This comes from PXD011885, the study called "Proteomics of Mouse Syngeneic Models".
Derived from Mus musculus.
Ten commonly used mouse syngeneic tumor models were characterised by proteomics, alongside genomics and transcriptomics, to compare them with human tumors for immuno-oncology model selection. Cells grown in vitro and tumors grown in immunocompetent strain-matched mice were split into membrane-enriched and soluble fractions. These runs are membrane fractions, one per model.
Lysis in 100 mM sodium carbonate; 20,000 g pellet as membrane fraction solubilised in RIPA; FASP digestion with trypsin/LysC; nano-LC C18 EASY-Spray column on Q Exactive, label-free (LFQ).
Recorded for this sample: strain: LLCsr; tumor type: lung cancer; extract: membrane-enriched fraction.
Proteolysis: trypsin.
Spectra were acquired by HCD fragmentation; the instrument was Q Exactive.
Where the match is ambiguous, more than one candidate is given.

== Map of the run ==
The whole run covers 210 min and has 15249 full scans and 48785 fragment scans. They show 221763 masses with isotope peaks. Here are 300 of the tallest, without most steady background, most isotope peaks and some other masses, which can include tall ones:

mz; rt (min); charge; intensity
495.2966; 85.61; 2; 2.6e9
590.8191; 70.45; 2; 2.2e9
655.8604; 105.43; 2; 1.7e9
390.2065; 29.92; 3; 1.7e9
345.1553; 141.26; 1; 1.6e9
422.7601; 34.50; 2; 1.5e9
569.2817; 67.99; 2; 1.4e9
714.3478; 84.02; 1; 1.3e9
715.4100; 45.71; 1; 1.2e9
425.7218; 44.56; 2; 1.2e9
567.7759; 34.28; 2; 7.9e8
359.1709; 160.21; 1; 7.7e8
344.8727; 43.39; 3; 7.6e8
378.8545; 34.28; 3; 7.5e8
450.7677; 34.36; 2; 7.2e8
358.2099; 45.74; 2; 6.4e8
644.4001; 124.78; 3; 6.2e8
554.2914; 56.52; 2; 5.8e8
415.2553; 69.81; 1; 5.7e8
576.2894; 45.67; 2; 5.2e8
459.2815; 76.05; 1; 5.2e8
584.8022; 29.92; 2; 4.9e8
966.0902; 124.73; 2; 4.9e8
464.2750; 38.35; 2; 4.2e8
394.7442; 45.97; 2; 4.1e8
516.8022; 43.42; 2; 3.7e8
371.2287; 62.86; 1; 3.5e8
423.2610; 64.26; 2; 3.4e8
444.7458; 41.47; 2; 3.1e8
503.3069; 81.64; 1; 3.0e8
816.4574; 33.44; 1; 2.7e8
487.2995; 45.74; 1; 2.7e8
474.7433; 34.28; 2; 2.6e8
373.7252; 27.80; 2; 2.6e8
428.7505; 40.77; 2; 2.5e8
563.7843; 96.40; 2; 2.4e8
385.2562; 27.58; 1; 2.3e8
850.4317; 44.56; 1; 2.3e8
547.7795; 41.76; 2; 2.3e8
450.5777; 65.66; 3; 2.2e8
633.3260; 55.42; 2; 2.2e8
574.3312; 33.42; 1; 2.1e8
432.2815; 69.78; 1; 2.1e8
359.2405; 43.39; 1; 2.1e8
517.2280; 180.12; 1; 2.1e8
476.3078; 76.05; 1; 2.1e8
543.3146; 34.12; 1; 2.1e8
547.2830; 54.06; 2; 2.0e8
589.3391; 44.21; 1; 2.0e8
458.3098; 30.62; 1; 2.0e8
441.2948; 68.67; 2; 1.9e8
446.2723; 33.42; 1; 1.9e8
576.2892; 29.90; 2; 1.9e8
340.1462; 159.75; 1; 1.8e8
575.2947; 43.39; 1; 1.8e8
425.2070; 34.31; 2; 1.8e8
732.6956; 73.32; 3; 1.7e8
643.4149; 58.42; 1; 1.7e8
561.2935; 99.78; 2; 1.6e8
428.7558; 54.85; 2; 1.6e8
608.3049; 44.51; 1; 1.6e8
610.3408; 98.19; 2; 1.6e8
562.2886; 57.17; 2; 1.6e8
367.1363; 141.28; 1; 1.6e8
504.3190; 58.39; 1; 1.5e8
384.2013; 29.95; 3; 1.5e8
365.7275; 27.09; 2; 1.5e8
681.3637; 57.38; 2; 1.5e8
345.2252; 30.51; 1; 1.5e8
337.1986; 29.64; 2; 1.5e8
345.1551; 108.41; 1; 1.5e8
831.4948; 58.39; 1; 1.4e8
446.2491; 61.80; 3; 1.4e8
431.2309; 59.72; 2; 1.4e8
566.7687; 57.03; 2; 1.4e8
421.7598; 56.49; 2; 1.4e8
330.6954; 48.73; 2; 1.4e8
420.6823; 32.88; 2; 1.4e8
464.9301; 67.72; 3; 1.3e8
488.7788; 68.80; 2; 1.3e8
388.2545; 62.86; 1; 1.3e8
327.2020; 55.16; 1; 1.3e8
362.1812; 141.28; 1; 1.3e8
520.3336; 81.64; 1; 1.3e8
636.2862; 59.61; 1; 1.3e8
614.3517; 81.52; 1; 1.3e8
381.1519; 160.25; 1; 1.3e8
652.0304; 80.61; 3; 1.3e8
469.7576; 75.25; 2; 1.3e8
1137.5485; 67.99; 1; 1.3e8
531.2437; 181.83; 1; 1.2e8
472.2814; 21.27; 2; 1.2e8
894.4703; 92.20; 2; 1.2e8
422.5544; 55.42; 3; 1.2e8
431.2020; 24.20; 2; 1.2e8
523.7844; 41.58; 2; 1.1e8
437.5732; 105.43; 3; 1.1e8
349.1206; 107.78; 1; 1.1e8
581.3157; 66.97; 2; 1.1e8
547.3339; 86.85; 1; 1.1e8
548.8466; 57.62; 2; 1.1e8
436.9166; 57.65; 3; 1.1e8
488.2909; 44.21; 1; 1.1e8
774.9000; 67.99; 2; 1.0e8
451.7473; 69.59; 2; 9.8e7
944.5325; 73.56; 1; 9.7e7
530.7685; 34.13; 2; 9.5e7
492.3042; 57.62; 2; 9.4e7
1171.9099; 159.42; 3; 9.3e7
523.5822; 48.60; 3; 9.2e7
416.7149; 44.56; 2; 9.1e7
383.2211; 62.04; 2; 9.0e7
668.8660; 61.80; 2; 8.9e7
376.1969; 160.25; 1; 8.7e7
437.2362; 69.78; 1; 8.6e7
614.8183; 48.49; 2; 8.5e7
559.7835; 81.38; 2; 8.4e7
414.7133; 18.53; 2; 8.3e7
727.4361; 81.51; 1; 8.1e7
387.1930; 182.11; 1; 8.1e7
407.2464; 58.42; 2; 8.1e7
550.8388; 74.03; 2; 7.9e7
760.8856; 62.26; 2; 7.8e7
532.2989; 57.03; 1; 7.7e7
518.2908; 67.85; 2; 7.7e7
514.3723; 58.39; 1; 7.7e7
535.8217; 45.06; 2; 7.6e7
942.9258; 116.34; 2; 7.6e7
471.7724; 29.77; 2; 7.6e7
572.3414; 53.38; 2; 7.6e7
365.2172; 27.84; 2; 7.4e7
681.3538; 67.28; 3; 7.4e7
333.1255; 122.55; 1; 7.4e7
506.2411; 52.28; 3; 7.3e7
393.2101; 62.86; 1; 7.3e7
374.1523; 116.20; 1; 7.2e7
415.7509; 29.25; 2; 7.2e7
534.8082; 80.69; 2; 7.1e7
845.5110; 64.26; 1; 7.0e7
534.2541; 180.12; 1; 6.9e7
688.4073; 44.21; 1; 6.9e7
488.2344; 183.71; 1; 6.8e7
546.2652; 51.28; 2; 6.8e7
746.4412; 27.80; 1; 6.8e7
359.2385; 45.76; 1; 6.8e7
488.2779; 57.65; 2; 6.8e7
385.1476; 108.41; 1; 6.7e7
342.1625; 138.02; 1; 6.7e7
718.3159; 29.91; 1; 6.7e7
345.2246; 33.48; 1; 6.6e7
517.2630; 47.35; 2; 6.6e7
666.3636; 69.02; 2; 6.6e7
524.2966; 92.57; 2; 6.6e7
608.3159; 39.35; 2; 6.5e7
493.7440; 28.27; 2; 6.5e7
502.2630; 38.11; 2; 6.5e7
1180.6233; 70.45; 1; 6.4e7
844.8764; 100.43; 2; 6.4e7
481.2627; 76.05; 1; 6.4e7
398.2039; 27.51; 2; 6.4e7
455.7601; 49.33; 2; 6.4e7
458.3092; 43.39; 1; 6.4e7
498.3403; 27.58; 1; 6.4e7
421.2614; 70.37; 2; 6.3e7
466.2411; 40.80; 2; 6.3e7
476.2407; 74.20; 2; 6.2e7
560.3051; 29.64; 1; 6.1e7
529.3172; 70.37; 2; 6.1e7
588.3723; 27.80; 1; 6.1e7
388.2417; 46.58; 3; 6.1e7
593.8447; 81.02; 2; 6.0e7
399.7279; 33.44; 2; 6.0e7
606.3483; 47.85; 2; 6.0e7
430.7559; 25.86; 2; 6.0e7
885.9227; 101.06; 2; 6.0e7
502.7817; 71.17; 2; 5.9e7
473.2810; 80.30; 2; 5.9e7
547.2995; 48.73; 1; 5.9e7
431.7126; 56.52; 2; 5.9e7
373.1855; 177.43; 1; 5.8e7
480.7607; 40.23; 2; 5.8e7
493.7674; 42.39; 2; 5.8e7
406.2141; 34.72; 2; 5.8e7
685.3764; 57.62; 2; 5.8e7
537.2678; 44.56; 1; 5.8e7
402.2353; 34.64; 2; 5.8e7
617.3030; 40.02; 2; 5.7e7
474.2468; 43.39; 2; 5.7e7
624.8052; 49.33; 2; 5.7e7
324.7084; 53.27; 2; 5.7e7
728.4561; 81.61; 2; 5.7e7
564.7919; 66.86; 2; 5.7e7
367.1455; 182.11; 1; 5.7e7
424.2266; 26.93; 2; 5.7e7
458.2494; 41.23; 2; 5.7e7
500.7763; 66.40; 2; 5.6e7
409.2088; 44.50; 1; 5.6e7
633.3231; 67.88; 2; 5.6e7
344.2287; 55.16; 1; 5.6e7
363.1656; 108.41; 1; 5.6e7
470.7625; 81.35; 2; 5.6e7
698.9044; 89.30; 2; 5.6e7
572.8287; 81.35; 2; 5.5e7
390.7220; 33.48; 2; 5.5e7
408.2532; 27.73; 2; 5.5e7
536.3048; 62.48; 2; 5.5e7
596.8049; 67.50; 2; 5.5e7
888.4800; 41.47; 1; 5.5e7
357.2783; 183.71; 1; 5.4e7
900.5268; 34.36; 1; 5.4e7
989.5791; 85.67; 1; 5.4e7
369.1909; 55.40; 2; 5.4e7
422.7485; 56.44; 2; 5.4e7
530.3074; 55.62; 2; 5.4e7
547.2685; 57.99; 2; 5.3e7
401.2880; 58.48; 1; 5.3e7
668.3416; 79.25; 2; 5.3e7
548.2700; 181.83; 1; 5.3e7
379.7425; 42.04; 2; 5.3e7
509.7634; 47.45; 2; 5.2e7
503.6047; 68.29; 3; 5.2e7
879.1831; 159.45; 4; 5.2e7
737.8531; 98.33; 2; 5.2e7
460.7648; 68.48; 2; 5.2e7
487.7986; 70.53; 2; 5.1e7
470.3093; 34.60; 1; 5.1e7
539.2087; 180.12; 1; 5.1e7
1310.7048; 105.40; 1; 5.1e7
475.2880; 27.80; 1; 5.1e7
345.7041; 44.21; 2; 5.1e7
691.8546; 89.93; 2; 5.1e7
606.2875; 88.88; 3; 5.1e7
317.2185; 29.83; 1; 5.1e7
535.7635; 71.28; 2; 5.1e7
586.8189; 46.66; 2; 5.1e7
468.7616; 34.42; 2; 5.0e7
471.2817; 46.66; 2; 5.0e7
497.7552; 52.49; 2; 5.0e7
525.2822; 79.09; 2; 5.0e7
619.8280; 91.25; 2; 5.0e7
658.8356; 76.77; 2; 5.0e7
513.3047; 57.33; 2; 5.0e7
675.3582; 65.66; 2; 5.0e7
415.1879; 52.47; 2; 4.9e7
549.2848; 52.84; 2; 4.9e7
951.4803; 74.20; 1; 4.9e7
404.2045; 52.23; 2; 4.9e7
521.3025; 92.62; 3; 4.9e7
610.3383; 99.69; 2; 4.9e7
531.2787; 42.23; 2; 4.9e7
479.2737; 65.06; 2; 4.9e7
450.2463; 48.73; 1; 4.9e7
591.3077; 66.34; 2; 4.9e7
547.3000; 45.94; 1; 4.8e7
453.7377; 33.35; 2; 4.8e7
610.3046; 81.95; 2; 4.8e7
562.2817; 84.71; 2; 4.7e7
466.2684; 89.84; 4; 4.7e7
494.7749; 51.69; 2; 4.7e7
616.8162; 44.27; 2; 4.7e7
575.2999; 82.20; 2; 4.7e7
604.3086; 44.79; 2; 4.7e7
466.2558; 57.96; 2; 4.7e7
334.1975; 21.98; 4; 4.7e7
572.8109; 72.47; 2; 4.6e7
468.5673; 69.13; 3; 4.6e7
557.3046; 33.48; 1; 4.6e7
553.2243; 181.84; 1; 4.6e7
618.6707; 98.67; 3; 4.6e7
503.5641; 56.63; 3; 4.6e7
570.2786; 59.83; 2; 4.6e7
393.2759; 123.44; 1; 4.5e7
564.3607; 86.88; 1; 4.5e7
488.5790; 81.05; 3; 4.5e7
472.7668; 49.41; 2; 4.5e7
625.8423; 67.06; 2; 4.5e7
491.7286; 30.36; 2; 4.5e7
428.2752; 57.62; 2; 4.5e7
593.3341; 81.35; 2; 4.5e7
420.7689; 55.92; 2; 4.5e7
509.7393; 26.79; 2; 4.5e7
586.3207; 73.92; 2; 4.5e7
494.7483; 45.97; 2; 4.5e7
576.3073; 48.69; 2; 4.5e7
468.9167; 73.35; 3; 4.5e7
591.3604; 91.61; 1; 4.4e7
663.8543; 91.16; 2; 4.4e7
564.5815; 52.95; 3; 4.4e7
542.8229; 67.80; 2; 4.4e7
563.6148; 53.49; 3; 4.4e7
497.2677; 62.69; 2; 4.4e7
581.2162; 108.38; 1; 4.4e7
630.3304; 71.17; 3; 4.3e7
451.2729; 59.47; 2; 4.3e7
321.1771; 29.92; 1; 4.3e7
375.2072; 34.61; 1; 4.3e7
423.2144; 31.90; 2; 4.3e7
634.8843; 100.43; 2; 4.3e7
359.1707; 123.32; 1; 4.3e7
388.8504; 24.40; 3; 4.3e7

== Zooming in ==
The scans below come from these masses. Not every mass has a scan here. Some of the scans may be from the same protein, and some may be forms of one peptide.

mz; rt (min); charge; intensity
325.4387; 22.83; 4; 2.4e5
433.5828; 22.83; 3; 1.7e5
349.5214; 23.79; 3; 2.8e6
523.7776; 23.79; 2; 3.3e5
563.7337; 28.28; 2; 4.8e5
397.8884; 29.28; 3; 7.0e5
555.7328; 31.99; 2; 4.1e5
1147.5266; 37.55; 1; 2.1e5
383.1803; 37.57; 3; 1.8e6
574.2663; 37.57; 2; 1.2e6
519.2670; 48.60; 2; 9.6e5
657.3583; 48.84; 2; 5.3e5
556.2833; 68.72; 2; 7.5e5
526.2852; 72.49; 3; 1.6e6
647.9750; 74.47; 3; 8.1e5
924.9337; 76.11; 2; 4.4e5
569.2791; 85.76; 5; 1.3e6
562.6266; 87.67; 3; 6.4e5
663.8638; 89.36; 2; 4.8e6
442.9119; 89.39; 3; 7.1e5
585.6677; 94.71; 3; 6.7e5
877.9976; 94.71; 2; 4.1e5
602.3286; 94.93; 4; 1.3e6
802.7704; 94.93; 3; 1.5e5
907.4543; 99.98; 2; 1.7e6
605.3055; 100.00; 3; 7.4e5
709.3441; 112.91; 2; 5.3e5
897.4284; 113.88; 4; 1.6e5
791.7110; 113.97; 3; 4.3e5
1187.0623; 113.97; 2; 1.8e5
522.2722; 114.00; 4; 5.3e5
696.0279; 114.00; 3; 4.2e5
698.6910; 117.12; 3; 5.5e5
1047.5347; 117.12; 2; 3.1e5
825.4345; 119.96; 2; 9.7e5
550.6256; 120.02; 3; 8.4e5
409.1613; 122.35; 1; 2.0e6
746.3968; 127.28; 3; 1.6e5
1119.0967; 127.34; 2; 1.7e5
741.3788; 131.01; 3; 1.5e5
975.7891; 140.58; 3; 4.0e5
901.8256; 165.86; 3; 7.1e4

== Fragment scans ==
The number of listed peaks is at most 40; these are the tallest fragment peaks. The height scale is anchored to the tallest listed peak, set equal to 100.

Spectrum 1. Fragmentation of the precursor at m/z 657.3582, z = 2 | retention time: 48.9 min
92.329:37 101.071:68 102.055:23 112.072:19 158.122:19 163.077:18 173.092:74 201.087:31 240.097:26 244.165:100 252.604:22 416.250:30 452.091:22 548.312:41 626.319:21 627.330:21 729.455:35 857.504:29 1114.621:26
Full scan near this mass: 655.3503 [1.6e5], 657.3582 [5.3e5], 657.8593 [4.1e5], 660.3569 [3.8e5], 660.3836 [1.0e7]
Leading candidate: AEQQQTLVTAPK
Probability: 90%
Explained peaks:
mz,ion
244.165,y2
416.250,y4
729.455,y7
857.504,y8
201.087,b2
548.312,y10-H2O^2
173.092,a2
101.071,immonium Q
102.055,immonium E

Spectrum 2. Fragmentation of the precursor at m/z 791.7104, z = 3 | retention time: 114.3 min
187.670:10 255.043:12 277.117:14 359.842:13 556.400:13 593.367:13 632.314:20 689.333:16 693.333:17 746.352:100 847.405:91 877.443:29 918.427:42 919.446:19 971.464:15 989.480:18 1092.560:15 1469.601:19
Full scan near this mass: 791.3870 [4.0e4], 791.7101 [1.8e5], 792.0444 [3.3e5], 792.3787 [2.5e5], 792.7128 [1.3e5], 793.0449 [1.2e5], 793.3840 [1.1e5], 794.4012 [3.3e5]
Leading candidate: APFSVEFVFESGSAATGGNQASGR
Probability: 90%
Explained peaks:
mz,ion
632.314,y6
689.333,y7
746.352,y8
847.405,y9
918.427,y10
989.480,y11
877.443,b8
971.464,y11-H2O
277.117,internal EF

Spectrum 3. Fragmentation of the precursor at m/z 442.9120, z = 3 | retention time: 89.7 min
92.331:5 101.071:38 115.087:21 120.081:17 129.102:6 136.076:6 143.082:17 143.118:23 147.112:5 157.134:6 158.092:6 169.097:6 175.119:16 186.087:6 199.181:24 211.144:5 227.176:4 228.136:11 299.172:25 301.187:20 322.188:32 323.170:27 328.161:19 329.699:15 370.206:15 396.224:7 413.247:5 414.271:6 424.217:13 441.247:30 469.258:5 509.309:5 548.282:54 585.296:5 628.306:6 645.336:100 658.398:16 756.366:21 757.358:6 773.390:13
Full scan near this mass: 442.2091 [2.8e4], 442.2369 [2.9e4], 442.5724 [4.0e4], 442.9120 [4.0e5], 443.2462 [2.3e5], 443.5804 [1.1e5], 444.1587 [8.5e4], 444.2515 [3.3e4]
Leading candidate: AALNALQPPEFR
Probability: 99%
Explained peaks:
mz,ion
175.119,y1
322.188,y2
548.282,y4
645.336,y5
323.170,y5^2
773.390,y6
143.082,b2
370.206,b4
441.247,b5
158.092,y1-NH3
628.306,y5-NH3
756.366,y6-NH3
424.217,b5-NH3
115.087,a2
413.247,a5
186.087,internal NA
228.136,internal LN
299.172,internal ALN
101.071,immonium Q
120.081,immonium F

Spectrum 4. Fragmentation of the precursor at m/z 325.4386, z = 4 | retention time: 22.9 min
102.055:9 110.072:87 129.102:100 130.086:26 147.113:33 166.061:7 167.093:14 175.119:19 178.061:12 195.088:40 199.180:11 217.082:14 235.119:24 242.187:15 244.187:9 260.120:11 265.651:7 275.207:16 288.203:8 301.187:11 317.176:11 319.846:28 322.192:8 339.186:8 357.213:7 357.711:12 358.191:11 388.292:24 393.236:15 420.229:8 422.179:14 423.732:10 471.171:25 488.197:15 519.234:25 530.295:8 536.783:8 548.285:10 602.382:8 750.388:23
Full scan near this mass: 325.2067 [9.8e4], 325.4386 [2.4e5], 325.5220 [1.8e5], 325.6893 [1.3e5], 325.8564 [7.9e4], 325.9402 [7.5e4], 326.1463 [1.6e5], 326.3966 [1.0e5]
Leading candidate: LLGHKPSQHGPK
Probability: 90%
Explained peaks:
mz,ion
147.113,y1
301.187,y3
750.388,y7
339.186,y9^3
536.783,y10^2
358.191,y10^3
129.102,y1-H2O
130.086,y1-NH3
199.180,a2
110.072,immonium H

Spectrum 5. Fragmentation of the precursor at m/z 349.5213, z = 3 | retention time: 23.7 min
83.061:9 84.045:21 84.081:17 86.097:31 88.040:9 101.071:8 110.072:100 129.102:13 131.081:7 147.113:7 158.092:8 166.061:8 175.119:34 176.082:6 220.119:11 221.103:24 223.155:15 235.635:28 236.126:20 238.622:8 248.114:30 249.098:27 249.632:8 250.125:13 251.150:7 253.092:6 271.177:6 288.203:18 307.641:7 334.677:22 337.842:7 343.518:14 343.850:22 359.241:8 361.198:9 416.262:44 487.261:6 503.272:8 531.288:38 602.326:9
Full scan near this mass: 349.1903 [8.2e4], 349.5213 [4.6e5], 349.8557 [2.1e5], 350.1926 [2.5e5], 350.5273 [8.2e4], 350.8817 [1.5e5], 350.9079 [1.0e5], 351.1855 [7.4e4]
Leading candidate: QHIHDGALR
Probability: 99%
Explained peaks:
mz,ion
175.119,y1
288.203,y2
359.241,y3
416.262,y4
531.288,y5
334.677,y6^2
158.092,y1-NH3
271.177,y2-NH3
248.114,b2-H2O
249.098,b2-NH3
361.198,b3-H2O
249.632,b4-H2O^2
250.125,b4-NH3^2
307.641,b5-NH3^2
101.071,a1
343.518,p-H2O^3
343.850,p-NH3^3
223.155,internal HI-CO
251.150,internal HI
253.092,internal HD
84.045,immonium Q-NH3
86.097,immonium L/I
88.040,immonium D
110.072,immonium H

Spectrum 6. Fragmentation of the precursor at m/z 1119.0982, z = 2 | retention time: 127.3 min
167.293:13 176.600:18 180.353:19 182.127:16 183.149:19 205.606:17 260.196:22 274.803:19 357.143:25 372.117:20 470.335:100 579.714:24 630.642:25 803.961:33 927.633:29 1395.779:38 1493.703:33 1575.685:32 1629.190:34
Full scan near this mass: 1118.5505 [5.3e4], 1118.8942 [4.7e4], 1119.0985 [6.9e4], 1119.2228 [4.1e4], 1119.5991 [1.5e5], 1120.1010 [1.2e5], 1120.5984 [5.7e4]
Leading candidate: QFSGPDPLSSTSSSLLYPLIK
Probability: 60%
Runners-up: anything else, probability 40%
Explained peaks:
mz,ion
260.196,y2
470.335,y4
1395.779,y13
357.143,internal SGPD

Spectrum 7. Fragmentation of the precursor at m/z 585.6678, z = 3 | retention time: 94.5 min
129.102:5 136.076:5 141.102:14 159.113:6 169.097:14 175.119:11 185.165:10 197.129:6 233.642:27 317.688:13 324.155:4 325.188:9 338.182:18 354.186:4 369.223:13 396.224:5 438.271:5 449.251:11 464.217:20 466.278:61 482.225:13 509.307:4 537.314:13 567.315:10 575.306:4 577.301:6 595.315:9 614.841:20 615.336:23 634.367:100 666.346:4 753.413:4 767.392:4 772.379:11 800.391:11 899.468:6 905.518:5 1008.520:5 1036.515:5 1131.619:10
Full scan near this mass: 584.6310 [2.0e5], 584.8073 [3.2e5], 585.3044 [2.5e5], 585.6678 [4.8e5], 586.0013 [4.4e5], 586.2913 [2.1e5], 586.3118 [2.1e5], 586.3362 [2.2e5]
Leading candidate: AGLTLAPPEGTLPAPPPR
Probability: 99%
Explained peaks:
mz,ion
175.119,y1
369.223,y3
466.278,y4
233.642,y4^2
537.314,y5
634.367,y6
317.688,y6^2
905.518,y9
1131.619,y11
614.841,y12^2
449.251,y4-NH3
325.188,b4-H2O
438.271,b5-H2O
509.307,b6-H2O
141.102,internal AP-CO
169.097,internal AP
324.155,internal PPE
482.225,internal PPEGT

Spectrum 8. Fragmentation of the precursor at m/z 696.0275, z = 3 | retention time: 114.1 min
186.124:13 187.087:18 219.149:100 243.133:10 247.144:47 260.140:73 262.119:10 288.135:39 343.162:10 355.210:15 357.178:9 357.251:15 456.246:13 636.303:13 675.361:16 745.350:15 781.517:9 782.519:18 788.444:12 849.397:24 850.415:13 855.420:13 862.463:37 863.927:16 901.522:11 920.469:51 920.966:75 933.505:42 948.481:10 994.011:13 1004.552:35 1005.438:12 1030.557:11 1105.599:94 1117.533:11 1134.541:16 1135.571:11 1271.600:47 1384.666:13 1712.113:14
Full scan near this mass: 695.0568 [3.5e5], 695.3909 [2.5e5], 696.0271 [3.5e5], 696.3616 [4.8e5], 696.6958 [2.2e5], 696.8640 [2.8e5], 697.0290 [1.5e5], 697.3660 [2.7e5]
Leading candidate: VFLENVIHDAVTYTEHAK
Probability: 75%
Runners-up: anything else, probability 25%
Explained peaks:
mz,ion
355.210,y3
849.397,y7
948.481,y8
1134.541,y10
1271.600,y11
636.303,y11^2
1384.666,y12
863.927,y15^2
920.469,y16^2
994.011,y17^2
247.144,b2
1117.533,y10-NH3
855.420,y15-NH3^2
219.149,a2
343.162,internal ENV
357.178,internal LEN
456.246,internal LENV
920.966,y16^2 iso1

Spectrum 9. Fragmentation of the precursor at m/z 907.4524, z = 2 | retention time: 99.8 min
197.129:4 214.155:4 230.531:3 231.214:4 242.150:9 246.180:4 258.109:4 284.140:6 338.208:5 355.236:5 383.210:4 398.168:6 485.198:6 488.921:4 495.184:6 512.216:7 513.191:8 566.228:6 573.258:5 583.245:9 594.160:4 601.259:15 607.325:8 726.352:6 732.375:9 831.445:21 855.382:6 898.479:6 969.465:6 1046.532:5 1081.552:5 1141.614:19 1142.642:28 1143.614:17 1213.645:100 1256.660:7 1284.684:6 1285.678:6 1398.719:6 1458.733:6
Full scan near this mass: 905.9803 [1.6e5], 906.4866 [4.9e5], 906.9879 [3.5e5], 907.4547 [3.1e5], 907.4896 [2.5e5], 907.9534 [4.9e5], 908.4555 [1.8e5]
Leading candidate: AGTGENAPWVVEDELVK
Probability: 90%
Explained peaks:
mz,ion
246.180,y2
732.375,y6
831.445,y7
1213.645,y10
607.325,y10^2
1284.684,y11
1398.719,y12
601.259,b7
398.168,b5-H2O
513.191,b6-NH3
583.245,b7-H2O
573.258,a7
284.140,internal PW
383.210,internal PWV
1285.678,y11 iso1

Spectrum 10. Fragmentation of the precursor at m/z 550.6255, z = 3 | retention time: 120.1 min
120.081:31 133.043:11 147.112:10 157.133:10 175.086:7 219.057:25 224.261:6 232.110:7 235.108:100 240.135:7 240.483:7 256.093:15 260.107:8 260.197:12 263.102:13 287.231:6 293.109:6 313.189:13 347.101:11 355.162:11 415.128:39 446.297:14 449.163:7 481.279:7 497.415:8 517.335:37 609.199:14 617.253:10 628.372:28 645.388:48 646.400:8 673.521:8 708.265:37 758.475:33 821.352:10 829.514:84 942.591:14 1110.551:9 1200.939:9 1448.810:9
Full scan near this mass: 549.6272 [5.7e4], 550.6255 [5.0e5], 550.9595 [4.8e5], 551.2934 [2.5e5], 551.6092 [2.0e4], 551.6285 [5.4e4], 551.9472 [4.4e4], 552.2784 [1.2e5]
Leading candidate: DFGEC[Carbamidomethyl]VIALQASVIK
Probability: 99%
Explained peaks:
mz,ion
147.112,y1
260.197,y2
446.297,y4
517.335,y5
645.388,y6
758.475,y7
829.514,y8
942.591,y9
263.102,b2
449.163,b4
609.199,b5
708.265,b6
821.352,b7
235.108,a2
232.110,internal C[Carbamidomethyl]V-CO
260.107,internal C[Carbamidomethyl]V
313.189,internal ALQ
347.101,internal GEC[Carbamidomethyl]
120.081,immonium F
133.043,immonium C(cam)

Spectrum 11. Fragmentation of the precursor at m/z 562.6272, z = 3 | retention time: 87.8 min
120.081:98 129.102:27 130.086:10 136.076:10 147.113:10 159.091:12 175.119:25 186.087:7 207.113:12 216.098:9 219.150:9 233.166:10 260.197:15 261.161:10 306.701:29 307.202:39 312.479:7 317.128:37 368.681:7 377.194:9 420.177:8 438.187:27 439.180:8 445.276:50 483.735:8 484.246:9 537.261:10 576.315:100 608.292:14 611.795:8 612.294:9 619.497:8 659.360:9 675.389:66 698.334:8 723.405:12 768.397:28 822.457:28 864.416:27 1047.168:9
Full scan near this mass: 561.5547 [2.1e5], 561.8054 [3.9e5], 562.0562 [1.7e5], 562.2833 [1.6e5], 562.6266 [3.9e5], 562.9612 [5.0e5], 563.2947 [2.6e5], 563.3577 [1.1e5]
Leading candidate: WNHVAQQFVMGQLK
Probability: 99%
Explained peaks:
mz,ion
147.113,y1
260.197,y2
445.276,y4
576.315,y5
675.389,y6
822.457,y7
438.187,b3
537.261,b4
608.292,b5
368.681,b6^2
864.416,b7
129.102,y1-H2O
130.086,y1-NH3
420.177,b3-H2O
612.294,b10-H2O^2
186.087,internal GQ
317.128,internal MGQ
120.081,immonium F
159.091,immonium W

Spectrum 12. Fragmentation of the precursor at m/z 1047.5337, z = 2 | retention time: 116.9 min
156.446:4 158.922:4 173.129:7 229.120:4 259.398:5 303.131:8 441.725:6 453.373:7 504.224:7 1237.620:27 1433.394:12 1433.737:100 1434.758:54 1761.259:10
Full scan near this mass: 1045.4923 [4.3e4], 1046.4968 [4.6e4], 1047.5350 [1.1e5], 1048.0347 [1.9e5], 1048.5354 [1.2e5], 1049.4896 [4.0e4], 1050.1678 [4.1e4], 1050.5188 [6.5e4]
Leading candidate: TVSQSSAPVWEESASFLIR
Probability: 60%
Runners-up: anything else, probability 40%
Explained peaks:
mz,ion
1237.620,y10
1433.737,y12
173.129,a2
303.131,internal SQS

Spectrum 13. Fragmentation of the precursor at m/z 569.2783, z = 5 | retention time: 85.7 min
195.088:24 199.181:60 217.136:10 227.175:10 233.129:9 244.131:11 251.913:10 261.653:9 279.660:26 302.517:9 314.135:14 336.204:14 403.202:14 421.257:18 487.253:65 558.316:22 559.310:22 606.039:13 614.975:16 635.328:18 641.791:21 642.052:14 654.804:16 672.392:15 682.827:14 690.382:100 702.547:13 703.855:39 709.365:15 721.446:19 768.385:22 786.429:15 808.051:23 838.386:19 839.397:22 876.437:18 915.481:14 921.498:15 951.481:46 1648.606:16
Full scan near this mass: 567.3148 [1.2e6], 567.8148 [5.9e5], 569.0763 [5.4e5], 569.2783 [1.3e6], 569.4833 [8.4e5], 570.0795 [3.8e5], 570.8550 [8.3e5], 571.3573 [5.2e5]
Leading candidate: LIGHHGAEDATDAFHAFHQDLHFVR with an M+1 precursor
Probability: 90%
Explained peaks:
mz,ion
336.204,y5^2
786.429,y6
635.328,y10^2
703.855,y11^2
227.175,b2
421.257,b4
558.316,b5
279.660,b5^2
768.385,y12-H2O^2
199.181,a2

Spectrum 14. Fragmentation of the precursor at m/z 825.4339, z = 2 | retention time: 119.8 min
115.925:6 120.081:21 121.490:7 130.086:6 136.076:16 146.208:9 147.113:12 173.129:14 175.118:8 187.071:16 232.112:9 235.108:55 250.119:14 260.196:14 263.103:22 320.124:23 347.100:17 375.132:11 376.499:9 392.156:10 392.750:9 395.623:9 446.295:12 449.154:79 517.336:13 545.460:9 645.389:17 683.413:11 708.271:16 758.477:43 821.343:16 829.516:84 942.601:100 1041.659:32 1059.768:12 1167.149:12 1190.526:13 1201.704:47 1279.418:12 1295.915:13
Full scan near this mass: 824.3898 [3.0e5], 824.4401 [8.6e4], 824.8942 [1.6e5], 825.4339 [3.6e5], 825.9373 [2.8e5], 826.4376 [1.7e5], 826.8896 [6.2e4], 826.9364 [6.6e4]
Same neutral mass as scan 10, in a different charge state and at about the same time. Recurring here: that scan's y1, y2, y4, y5, y6, y7, y8 and y9.
Leading candidate: DFGEC[Carbamidomethyl]VIALQASVIK
Probability: 99%
Explained peaks:
mz,ion
147.113,y1
260.196,y2
446.295,y4
517.336,y5
645.389,y6
758.477,y7
829.516,y8
942.601,y9
1041.659,y10
1201.704,y11
263.103,b2
320.124,b3
708.271,b6
821.343,b7
130.086,y1-NH3
235.108,a2
187.071,internal GE
347.100,internal GEC[Carbamidomethyl]
120.081,immonium F

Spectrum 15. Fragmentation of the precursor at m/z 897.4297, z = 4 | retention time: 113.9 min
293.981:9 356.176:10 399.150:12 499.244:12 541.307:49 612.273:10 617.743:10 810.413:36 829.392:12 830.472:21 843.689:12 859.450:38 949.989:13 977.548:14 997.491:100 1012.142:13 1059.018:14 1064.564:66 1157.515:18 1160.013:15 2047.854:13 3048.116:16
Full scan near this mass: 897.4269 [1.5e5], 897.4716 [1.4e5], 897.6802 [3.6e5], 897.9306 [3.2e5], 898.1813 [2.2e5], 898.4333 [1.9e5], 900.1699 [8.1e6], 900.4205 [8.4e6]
Leading candidate: AFHLFC[Carbamidomethyl]LRPALYEVPDGEWQC[Carbamidomethyl]PAC[Carbamidomethyl]QPPTAR
Probability: 60%
Runners-up: anything else, probability 40%
Explained peaks:
mz,ion
541.307,y5
829.392,y7
997.491,y9
499.244,y9^2
1157.515,y10
356.176,b3
859.450,b14^2
399.150,internal PDGE

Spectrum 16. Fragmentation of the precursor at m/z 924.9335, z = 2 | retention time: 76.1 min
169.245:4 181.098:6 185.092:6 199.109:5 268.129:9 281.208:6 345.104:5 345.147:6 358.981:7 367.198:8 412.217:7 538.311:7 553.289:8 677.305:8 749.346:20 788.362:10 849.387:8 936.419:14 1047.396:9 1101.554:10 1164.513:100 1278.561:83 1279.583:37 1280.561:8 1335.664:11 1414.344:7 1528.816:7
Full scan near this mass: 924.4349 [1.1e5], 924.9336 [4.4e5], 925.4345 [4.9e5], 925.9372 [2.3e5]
Leading candidate: SVSPTVNPMSTAMQNER
Probability: 90%
Explained peaks:
mz,ion
677.305,y5
849.387,y7
936.419,y8
1164.513,y10
1278.561,y11
788.362,y14^2
553.289,b6-H2O
181.098,internal PT-H2O
185.092,internal SP
199.109,internal PT
412.217,internal PTVN

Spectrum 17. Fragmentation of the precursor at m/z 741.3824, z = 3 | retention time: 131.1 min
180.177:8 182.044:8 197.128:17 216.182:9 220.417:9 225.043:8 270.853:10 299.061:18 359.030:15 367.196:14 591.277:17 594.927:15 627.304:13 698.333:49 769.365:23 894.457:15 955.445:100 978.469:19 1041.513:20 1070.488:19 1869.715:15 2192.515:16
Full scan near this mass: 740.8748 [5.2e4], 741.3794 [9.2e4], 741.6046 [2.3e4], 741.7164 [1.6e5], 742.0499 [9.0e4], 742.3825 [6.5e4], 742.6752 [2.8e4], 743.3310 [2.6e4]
Leading candidate: DPDVTVAPVFLLGESSVEYGK
Probability: 90%
Explained peaks:
mz,ion
367.196,y3
769.365,y7
955.445,y9
627.304,b6
698.333,b7
894.457,b9
1041.513,b10
197.128,internal PV

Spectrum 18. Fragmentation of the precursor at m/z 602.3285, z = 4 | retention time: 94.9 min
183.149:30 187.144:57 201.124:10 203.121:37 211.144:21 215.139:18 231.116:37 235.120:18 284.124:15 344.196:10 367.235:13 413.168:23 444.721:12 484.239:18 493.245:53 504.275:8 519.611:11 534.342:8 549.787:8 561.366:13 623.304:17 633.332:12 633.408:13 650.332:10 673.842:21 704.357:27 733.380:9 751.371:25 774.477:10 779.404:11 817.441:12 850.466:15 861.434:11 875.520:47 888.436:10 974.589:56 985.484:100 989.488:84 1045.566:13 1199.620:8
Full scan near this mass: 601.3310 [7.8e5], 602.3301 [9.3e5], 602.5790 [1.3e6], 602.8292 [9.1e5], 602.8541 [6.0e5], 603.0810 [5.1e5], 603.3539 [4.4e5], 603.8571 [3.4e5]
Leading candidate: VKPLPGEEPLFTIPHTQEAFR
Probability: 90%
Explained peaks:
mz,ion
650.332,y5
751.371,y6
888.436,y7
444.721,y7^2
985.484,y8
493.245,y8^2
549.787,y9^2
1199.620,y10
673.842,y11^2
519.611,y13^3
850.466,b8
484.239,y8-H2O^2
211.144,b2-NH3
284.124,internal PGE
413.168,internal PGEE
623.304,internal PLPGEE

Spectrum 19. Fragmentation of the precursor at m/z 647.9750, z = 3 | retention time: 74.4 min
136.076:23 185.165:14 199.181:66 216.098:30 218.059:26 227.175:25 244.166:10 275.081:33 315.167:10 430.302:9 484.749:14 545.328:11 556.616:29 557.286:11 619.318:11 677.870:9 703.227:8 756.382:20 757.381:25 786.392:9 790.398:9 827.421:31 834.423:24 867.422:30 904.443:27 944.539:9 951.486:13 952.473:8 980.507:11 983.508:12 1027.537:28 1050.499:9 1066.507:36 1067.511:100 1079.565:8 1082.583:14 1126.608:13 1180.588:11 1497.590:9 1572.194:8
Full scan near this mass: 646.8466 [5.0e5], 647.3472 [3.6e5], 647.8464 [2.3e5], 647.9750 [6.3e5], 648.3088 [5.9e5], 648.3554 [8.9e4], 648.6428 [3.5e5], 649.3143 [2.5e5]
Leading candidate: C[Carbamidomethyl]GGPGC[Carbamidomethyl]GGLVTVAHSAWQK
Probability: 99%
Explained peaks:
mz,ion
619.318,y5
756.382,y6
827.421,y7
1027.537,y9
1126.608,y10
757.381,y14^2
834.423,y16^2
556.616,y16^3
218.059,b2
275.081,b3
703.227,b8

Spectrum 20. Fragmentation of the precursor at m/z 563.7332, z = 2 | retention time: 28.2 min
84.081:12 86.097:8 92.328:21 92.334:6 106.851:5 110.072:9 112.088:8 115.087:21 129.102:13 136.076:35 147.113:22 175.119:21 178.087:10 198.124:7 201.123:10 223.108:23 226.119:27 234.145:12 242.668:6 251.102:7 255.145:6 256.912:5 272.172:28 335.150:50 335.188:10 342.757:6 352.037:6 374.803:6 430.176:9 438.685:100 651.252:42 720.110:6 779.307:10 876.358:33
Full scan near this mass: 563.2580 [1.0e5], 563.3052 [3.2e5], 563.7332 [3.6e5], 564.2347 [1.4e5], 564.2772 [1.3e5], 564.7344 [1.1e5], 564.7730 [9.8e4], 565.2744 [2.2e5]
Leading candidate: YSPQNSDC[Carbamidomethyl]R
Probability: 99%
Explained peaks:
mz,ion
175.119,y1
335.150,y2
651.252,y5
779.307,y6
876.358,y7
438.685,y7^2
251.102,b2
430.176,y7-NH3^2
223.108,a2
198.124,internal PQ-CO
226.119,internal PQ
112.088,immonium R-NH3
136.076,immonium Y

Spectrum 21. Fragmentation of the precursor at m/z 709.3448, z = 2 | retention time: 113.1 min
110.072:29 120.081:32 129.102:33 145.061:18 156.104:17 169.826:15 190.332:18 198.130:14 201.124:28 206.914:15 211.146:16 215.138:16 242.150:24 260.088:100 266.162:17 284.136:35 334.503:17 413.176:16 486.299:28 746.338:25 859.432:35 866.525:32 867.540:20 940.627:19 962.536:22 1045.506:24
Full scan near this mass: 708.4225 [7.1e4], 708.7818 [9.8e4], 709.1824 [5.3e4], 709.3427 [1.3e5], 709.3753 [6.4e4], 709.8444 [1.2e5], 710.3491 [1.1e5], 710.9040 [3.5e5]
Leading candidate: SGDIWLDAYLHQ
Probability: 99%
Explained peaks:
mz,ion
284.136,y2
859.432,y7
1045.506,y8
145.061,b2
260.088,b3
110.072,immonium H

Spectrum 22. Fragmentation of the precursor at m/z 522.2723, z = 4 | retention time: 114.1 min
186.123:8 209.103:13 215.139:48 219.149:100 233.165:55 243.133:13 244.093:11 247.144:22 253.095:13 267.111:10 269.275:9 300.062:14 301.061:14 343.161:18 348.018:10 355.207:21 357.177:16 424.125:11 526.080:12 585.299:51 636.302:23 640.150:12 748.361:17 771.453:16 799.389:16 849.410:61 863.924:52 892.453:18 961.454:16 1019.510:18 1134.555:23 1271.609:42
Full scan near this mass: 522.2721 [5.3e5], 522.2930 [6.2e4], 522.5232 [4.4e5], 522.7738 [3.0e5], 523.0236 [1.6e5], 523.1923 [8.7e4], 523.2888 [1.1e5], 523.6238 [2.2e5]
Leading candidate: VFLENVIHDAVTYTEHAK
Probability: 75%
Runners-up: anything else, probability 25%
Explained peaks:
mz,ion
355.207,y3
585.299,y5
748.361,y6
849.410,y7
1019.510,y9
1134.555,y10
1271.609,y11
636.302,y11^2
799.389,y14^2
863.924,y15^2
247.144,b2
219.149,a2
209.103,internal HA
215.139,internal LE-CO
243.133,internal LE
244.093,internal EN
253.095,internal HD
267.111,internal EH
343.161,internal ENV
357.177,internal LEN

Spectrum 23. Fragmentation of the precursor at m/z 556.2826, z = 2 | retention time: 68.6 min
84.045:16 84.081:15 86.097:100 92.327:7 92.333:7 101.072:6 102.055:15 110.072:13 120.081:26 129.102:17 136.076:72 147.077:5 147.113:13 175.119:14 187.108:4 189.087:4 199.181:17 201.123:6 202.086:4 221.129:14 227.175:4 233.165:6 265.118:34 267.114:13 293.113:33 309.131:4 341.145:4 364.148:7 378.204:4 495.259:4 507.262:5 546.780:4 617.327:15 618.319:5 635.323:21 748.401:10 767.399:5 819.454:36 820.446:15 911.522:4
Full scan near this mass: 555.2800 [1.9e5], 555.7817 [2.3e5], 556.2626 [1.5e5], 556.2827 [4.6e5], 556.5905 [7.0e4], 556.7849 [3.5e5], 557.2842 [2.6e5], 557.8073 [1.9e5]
Leading candidate: YEALQNFAR
Probability: 99%
Explained peaks:
mz,ion
175.119,y1
507.262,y4
635.323,y5
748.401,y6
819.454,y7
293.113,b2
364.148,b3
265.118,a2
84.045,immonium E-H2O
86.097,immonium L/I
101.072,immonium Q
102.055,immonium E
120.081,immonium F
136.076,immonium Y

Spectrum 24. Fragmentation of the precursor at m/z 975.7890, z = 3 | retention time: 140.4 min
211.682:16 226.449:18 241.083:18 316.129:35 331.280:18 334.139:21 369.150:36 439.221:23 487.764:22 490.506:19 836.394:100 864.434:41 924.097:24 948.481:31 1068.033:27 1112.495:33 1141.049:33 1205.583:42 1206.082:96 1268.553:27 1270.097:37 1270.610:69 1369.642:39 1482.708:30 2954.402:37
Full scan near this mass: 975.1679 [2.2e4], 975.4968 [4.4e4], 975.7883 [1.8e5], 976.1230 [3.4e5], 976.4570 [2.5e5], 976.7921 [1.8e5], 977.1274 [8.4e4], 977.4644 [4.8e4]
Leading candidate: EAWEEEQEVAELLKEEFPNWYEK
Probability: 90%
Explained peaks:
mz,ion
439.221,y3
836.394,y6
1112.495,y8
1369.642,y10
1482.708,y11
1141.049,y18^2
1205.583,y19^2
1270.097,y20^2
1068.033,y17-NH3^2
369.150,b3-H2O
316.129,internal WE
1206.082,y19^2 iso1
1270.610,y20^2 iso1

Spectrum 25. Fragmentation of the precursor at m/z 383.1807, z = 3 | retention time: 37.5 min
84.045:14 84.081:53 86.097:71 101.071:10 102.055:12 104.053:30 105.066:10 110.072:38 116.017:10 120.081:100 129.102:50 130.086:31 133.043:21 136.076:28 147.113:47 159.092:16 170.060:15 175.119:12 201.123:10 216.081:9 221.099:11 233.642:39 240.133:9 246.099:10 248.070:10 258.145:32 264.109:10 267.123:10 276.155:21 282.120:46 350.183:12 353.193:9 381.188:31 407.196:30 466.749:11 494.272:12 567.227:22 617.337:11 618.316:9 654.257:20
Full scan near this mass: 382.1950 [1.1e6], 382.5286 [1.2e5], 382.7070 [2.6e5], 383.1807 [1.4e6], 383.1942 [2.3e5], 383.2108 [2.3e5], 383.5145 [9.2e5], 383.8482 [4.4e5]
Leading candidate: GSHVLSC[Carbamidomethyl]MEK
Probability: 99%
Explained peaks:
mz,ion
147.113,y1
276.155,y2
407.196,y3
567.227,y4
654.257,y5
282.120,b3
381.188,b4
494.272,b5
129.102,y1-H2O
130.086,y1-NH3
258.145,y2-H2O
264.109,b3-H2O
353.193,a4
201.123,internal LS
248.070,internal SC[Carbamidomethyl]
84.045,immonium E-H2O
84.081,immonium K-NH3
86.097,immonium L/I
102.055,immonium E
104.053,immonium M
110.072,immonium H
133.043,immonium C(cam)

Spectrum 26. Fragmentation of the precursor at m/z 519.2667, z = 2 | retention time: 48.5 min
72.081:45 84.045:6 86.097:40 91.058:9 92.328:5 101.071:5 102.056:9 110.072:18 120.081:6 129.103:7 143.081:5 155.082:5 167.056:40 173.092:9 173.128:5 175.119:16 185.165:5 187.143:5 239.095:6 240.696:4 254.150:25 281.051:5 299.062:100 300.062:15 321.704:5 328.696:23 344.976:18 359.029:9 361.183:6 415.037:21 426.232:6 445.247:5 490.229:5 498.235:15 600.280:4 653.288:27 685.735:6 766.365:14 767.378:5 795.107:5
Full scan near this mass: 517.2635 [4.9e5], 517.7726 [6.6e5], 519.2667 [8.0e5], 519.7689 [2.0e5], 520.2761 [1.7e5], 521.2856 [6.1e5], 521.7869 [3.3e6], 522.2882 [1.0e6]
Leading candidate: none found

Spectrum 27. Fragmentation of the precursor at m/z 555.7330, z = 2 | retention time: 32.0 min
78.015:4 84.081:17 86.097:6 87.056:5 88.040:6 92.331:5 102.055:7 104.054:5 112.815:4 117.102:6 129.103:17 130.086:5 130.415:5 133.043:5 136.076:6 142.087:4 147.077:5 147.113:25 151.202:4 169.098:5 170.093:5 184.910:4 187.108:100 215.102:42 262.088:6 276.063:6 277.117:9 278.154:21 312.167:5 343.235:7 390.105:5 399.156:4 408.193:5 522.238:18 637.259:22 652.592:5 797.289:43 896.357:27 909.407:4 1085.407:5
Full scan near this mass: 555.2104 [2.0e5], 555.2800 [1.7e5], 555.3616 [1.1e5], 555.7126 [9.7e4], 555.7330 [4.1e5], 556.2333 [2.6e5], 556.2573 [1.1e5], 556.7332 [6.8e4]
Leading candidate: DVVC[Carbamidomethyl]DNC[Carbamidomethyl]TK
Probability: 99%
Explained peaks:
mz,ion
147.113,y1
408.193,y3
522.238,y4
637.259,y5
797.289,y6
399.156,y6^2
896.357,y7
215.102,b2
129.103,y1-H2O
130.086,y1-NH3
88.040,a1
187.108,a2
262.088,internal C[Carbamidomethyl]T
276.063,internal C[Carbamidomethyl]D
390.105,internal C[Carbamidomethyl]DN
84.081,immonium K-NH3
87.056,immonium N
133.043,immonium C(cam)

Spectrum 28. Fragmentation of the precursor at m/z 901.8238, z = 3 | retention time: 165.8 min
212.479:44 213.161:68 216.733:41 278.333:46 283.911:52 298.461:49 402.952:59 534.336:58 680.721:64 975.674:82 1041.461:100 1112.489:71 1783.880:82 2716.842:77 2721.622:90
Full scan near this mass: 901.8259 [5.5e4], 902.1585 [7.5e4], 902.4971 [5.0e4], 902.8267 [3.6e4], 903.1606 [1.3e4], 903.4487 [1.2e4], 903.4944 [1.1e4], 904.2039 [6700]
Leading candidate: VLVILLQTLLQDEIAEDYGELGMK
Probability: 60%
Runners-up: anything else, probability 40%
Explained peaks:
mz,ion
1041.461,y9
1112.489,y10
213.161,b2
975.674,b9-H2O

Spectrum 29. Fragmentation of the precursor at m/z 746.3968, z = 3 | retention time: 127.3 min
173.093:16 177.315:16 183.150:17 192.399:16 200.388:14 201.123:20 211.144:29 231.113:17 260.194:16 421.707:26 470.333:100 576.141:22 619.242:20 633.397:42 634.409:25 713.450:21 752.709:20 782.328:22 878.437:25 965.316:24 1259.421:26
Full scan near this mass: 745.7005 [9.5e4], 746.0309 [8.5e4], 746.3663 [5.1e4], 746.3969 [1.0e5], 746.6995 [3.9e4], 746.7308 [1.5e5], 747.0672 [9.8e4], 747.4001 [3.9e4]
Leading candidate: QFSGPDPLSSTSSSLLYPLIK
Probability: 60%
Runners-up: anything else, probability 40%
Explained peaks:
mz,ion
260.194,y2
470.333,y4
633.397,y5

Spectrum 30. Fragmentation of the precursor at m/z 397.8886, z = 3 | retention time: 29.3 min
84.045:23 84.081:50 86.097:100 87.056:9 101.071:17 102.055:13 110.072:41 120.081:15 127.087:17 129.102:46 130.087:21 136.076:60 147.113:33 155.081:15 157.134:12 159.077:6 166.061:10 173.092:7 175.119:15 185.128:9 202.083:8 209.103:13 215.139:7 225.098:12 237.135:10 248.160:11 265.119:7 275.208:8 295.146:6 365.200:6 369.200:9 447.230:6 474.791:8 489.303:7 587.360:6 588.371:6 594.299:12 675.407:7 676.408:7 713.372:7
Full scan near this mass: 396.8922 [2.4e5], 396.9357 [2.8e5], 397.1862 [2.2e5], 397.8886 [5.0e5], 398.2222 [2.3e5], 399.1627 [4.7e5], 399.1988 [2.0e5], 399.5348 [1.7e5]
Leading candidate: VHSHQIELTK
Probability: 90%
Explained peaks:
mz,ion
147.113,y1
248.160,y2
237.135,b2
295.146,b5^2
129.102,y1-H2O
130.087,y1-NH3
84.045,immonium E-H2O
84.081,immonium K-NH3
86.097,immonium L/I
101.071,immonium Q
102.055,immonium E
110.072,immonium H

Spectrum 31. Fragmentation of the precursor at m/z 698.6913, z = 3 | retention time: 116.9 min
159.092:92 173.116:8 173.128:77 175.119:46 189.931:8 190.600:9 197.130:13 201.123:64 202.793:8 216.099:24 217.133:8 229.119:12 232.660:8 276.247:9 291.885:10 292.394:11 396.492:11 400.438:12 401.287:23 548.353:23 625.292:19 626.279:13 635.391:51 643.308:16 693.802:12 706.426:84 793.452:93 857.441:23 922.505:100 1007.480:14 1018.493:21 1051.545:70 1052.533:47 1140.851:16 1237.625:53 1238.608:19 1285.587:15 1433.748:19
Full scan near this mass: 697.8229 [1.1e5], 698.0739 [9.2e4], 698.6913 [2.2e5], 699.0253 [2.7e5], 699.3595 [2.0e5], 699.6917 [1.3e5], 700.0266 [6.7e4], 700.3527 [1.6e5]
Leading candidate: TVSQSSAPVWEESASFLIR
Probability: 99%
Explained peaks:
mz,ion
175.119,y1
401.287,y3
548.353,y4
635.391,y5
706.426,y6
793.452,y7
922.505,y8
1051.545,y9
1237.625,y10
1433.748,y12
201.123,b2
857.441,b9
643.308,b7-H2O
173.128,a2
197.130,internal PV
216.099,internal SQ
159.092,immonium W

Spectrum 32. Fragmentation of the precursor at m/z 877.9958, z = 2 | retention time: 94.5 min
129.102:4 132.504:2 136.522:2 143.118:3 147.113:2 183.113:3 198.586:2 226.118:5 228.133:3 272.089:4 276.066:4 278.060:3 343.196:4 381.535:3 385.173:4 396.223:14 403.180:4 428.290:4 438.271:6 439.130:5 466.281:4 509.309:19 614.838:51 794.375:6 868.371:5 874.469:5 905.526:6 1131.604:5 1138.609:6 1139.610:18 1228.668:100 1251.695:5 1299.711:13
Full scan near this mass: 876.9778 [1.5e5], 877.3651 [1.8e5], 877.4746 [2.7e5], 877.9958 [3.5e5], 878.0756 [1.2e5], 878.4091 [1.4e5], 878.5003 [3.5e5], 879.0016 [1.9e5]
Same neutral mass as scan 7, in a different charge state and at about the same time. Recurring here: scan 7's y4, y9, y11 and y12^2.
Leading candidate: AGLTLAPPEGTLPAPPPR
Probability: 90%
Explained peaks:
mz,ion
466.281,y4
905.526,y9
1131.604,y11
1228.668,y12
614.838,y12^2
1299.711,y13
343.196,b4
438.271,b5-H2O
509.309,b6-H2O
385.173,internal PEGT

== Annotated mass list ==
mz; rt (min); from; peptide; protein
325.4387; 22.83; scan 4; LLGHKPSQHGPK; Usp30
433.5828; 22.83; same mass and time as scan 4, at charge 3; LLGHKPSQHGPK; Usp30
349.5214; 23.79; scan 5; QHIHDGALR; Mogs
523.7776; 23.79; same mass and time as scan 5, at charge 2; QHIHDGALR; Mogs
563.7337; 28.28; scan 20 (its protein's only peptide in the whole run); YSPQNSDC[Carbamidomethyl]R; Card19 (rests on one peptide)
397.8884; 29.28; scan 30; VHSHQIELTK; Atp11c
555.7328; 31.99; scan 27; DVVC[Carbamidomethyl]DNC[Carbamidomethyl]TK; Usp30
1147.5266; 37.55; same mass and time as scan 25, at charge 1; GSHVLSC[Carbamidomethyl]MEK; Baz1b
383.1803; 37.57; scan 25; GSHVLSC[Carbamidomethyl]MEK; Baz1b
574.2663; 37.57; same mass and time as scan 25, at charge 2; GSHVLSC[Carbamidomethyl]MEK; Baz1b
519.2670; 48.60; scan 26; unknown; -
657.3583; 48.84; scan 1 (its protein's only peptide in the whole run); AEQQQTLVTAPK; Slc16a6 (rests on one peptide)
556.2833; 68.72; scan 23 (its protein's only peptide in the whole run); YEALQNFAR; Mafg (rests on one peptide)
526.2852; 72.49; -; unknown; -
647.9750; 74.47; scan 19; C[Carbamidomethyl]GGPGC[Carbamidomethyl]GGLVTVAHSAWQK; Lamb1
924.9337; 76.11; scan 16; SVSPTVNPMSTAMQNER; Bmpr2
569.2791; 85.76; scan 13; LIGHHGAEDATDAFHAFHQDLHFVR with an M+1 precursor; Fads3
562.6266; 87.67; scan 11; WNHVAQQFVMGQLK; Fads3
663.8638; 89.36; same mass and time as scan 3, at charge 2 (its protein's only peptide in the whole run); AALNALQPPEFR; Vma21 (rests on one peptide)
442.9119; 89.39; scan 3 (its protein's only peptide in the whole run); AALNALQPPEFR; Vma21 (rests on one peptide)
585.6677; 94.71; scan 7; AGLTLAPPEGTLPAPPPR; Tcirg1
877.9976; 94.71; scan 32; AGLTLAPPEGTLPAPPPR; Tcirg1
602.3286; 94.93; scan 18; VKPLPGEEPLFTIPHTQEAFR; Baz1b
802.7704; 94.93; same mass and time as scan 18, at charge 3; VKPLPGEEPLFTIPHTQEAFR; Baz1b
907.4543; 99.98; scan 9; AGTGENAPWVVEDELVK; Baz1b
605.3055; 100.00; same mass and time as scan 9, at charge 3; AGTGENAPWVVEDELVK; Baz1b
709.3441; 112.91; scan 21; SGDIWLDAYLHQ; Fads3
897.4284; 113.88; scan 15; AFHLFC[Carbamidomethyl]LRPALYEVPDGEWQC[Carbamidomethyl]PAC[Carbamidomethyl]QPPTAR (uncertain); Baz1b, if the peptide is right
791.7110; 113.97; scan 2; APFSVEFVFESGSAATGGNQASGR; Mogs
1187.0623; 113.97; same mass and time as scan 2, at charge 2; APFSVEFVFESGSAATGGNQASGR; Mogs
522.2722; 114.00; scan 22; VFLENVIHDAVTYTEHAK (uncertain); -
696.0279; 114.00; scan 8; VFLENVIHDAVTYTEHAK (uncertain); -
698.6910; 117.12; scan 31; TVSQSSAPVWEESASFLIR; Esyt1
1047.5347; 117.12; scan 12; TVSQSSAPVWEESASFLIR (uncertain); Esyt1, if the peptide is right
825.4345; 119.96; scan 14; DFGEC[Carbamidomethyl]VIALQASVIK; Baz1b
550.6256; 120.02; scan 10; DFGEC[Carbamidomethyl]VIALQASVIK; Baz1b
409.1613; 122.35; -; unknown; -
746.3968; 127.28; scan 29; QFSGPDPLSSTSSSLLYPLIK (uncertain); Bmpr2, if the peptide is right
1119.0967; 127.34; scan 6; QFSGPDPLSSTSSSLLYPLIK (uncertain); Bmpr2, if the peptide is right
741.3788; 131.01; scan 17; DPDVTVAPVFLLGESSVEYGK; Fads3
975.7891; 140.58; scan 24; EAWEEEQEVAELLKEEFPNWYEK; Baz1b
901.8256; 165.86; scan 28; VLVILLQTLLQDEIAEDYGELGMK (uncertain); Baz1b, if the peptide is right

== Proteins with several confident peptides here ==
- Scans 2 and 5: 2 peptides of Mannosyl-oligosaccharide glucosidase (Mogs, Q80UM7). These scans cover residues 158-166 and 325-348 of its 834 residues.
- Scans 4 and 27: 2 peptides of Ubiquitin carboxyl-terminal hydrolase 30 (Usp30, Q3UN04). These scans cover residues 281-289 and 358-369 of its 517 residues.
- Scans 9, 10, 14, 18, 24 and 25: 5 peptides of Tyrosine-protein kinase BAZ1B (Baz1b, Q9Z277). These scans cover residues 13-33, 64-86, 264-280, 1092-1106 and 1418-1427 of its 1479 residues. Scans 15 and 28 may belong here too.
- Scans 11, 13, 17 and 21: 4 peptides of Fatty acid desaturase 3 (Fads3, Q9JJE7). These scans cover residues 65-89, 199-212, 236-256 and 438-449 of its 449 residues.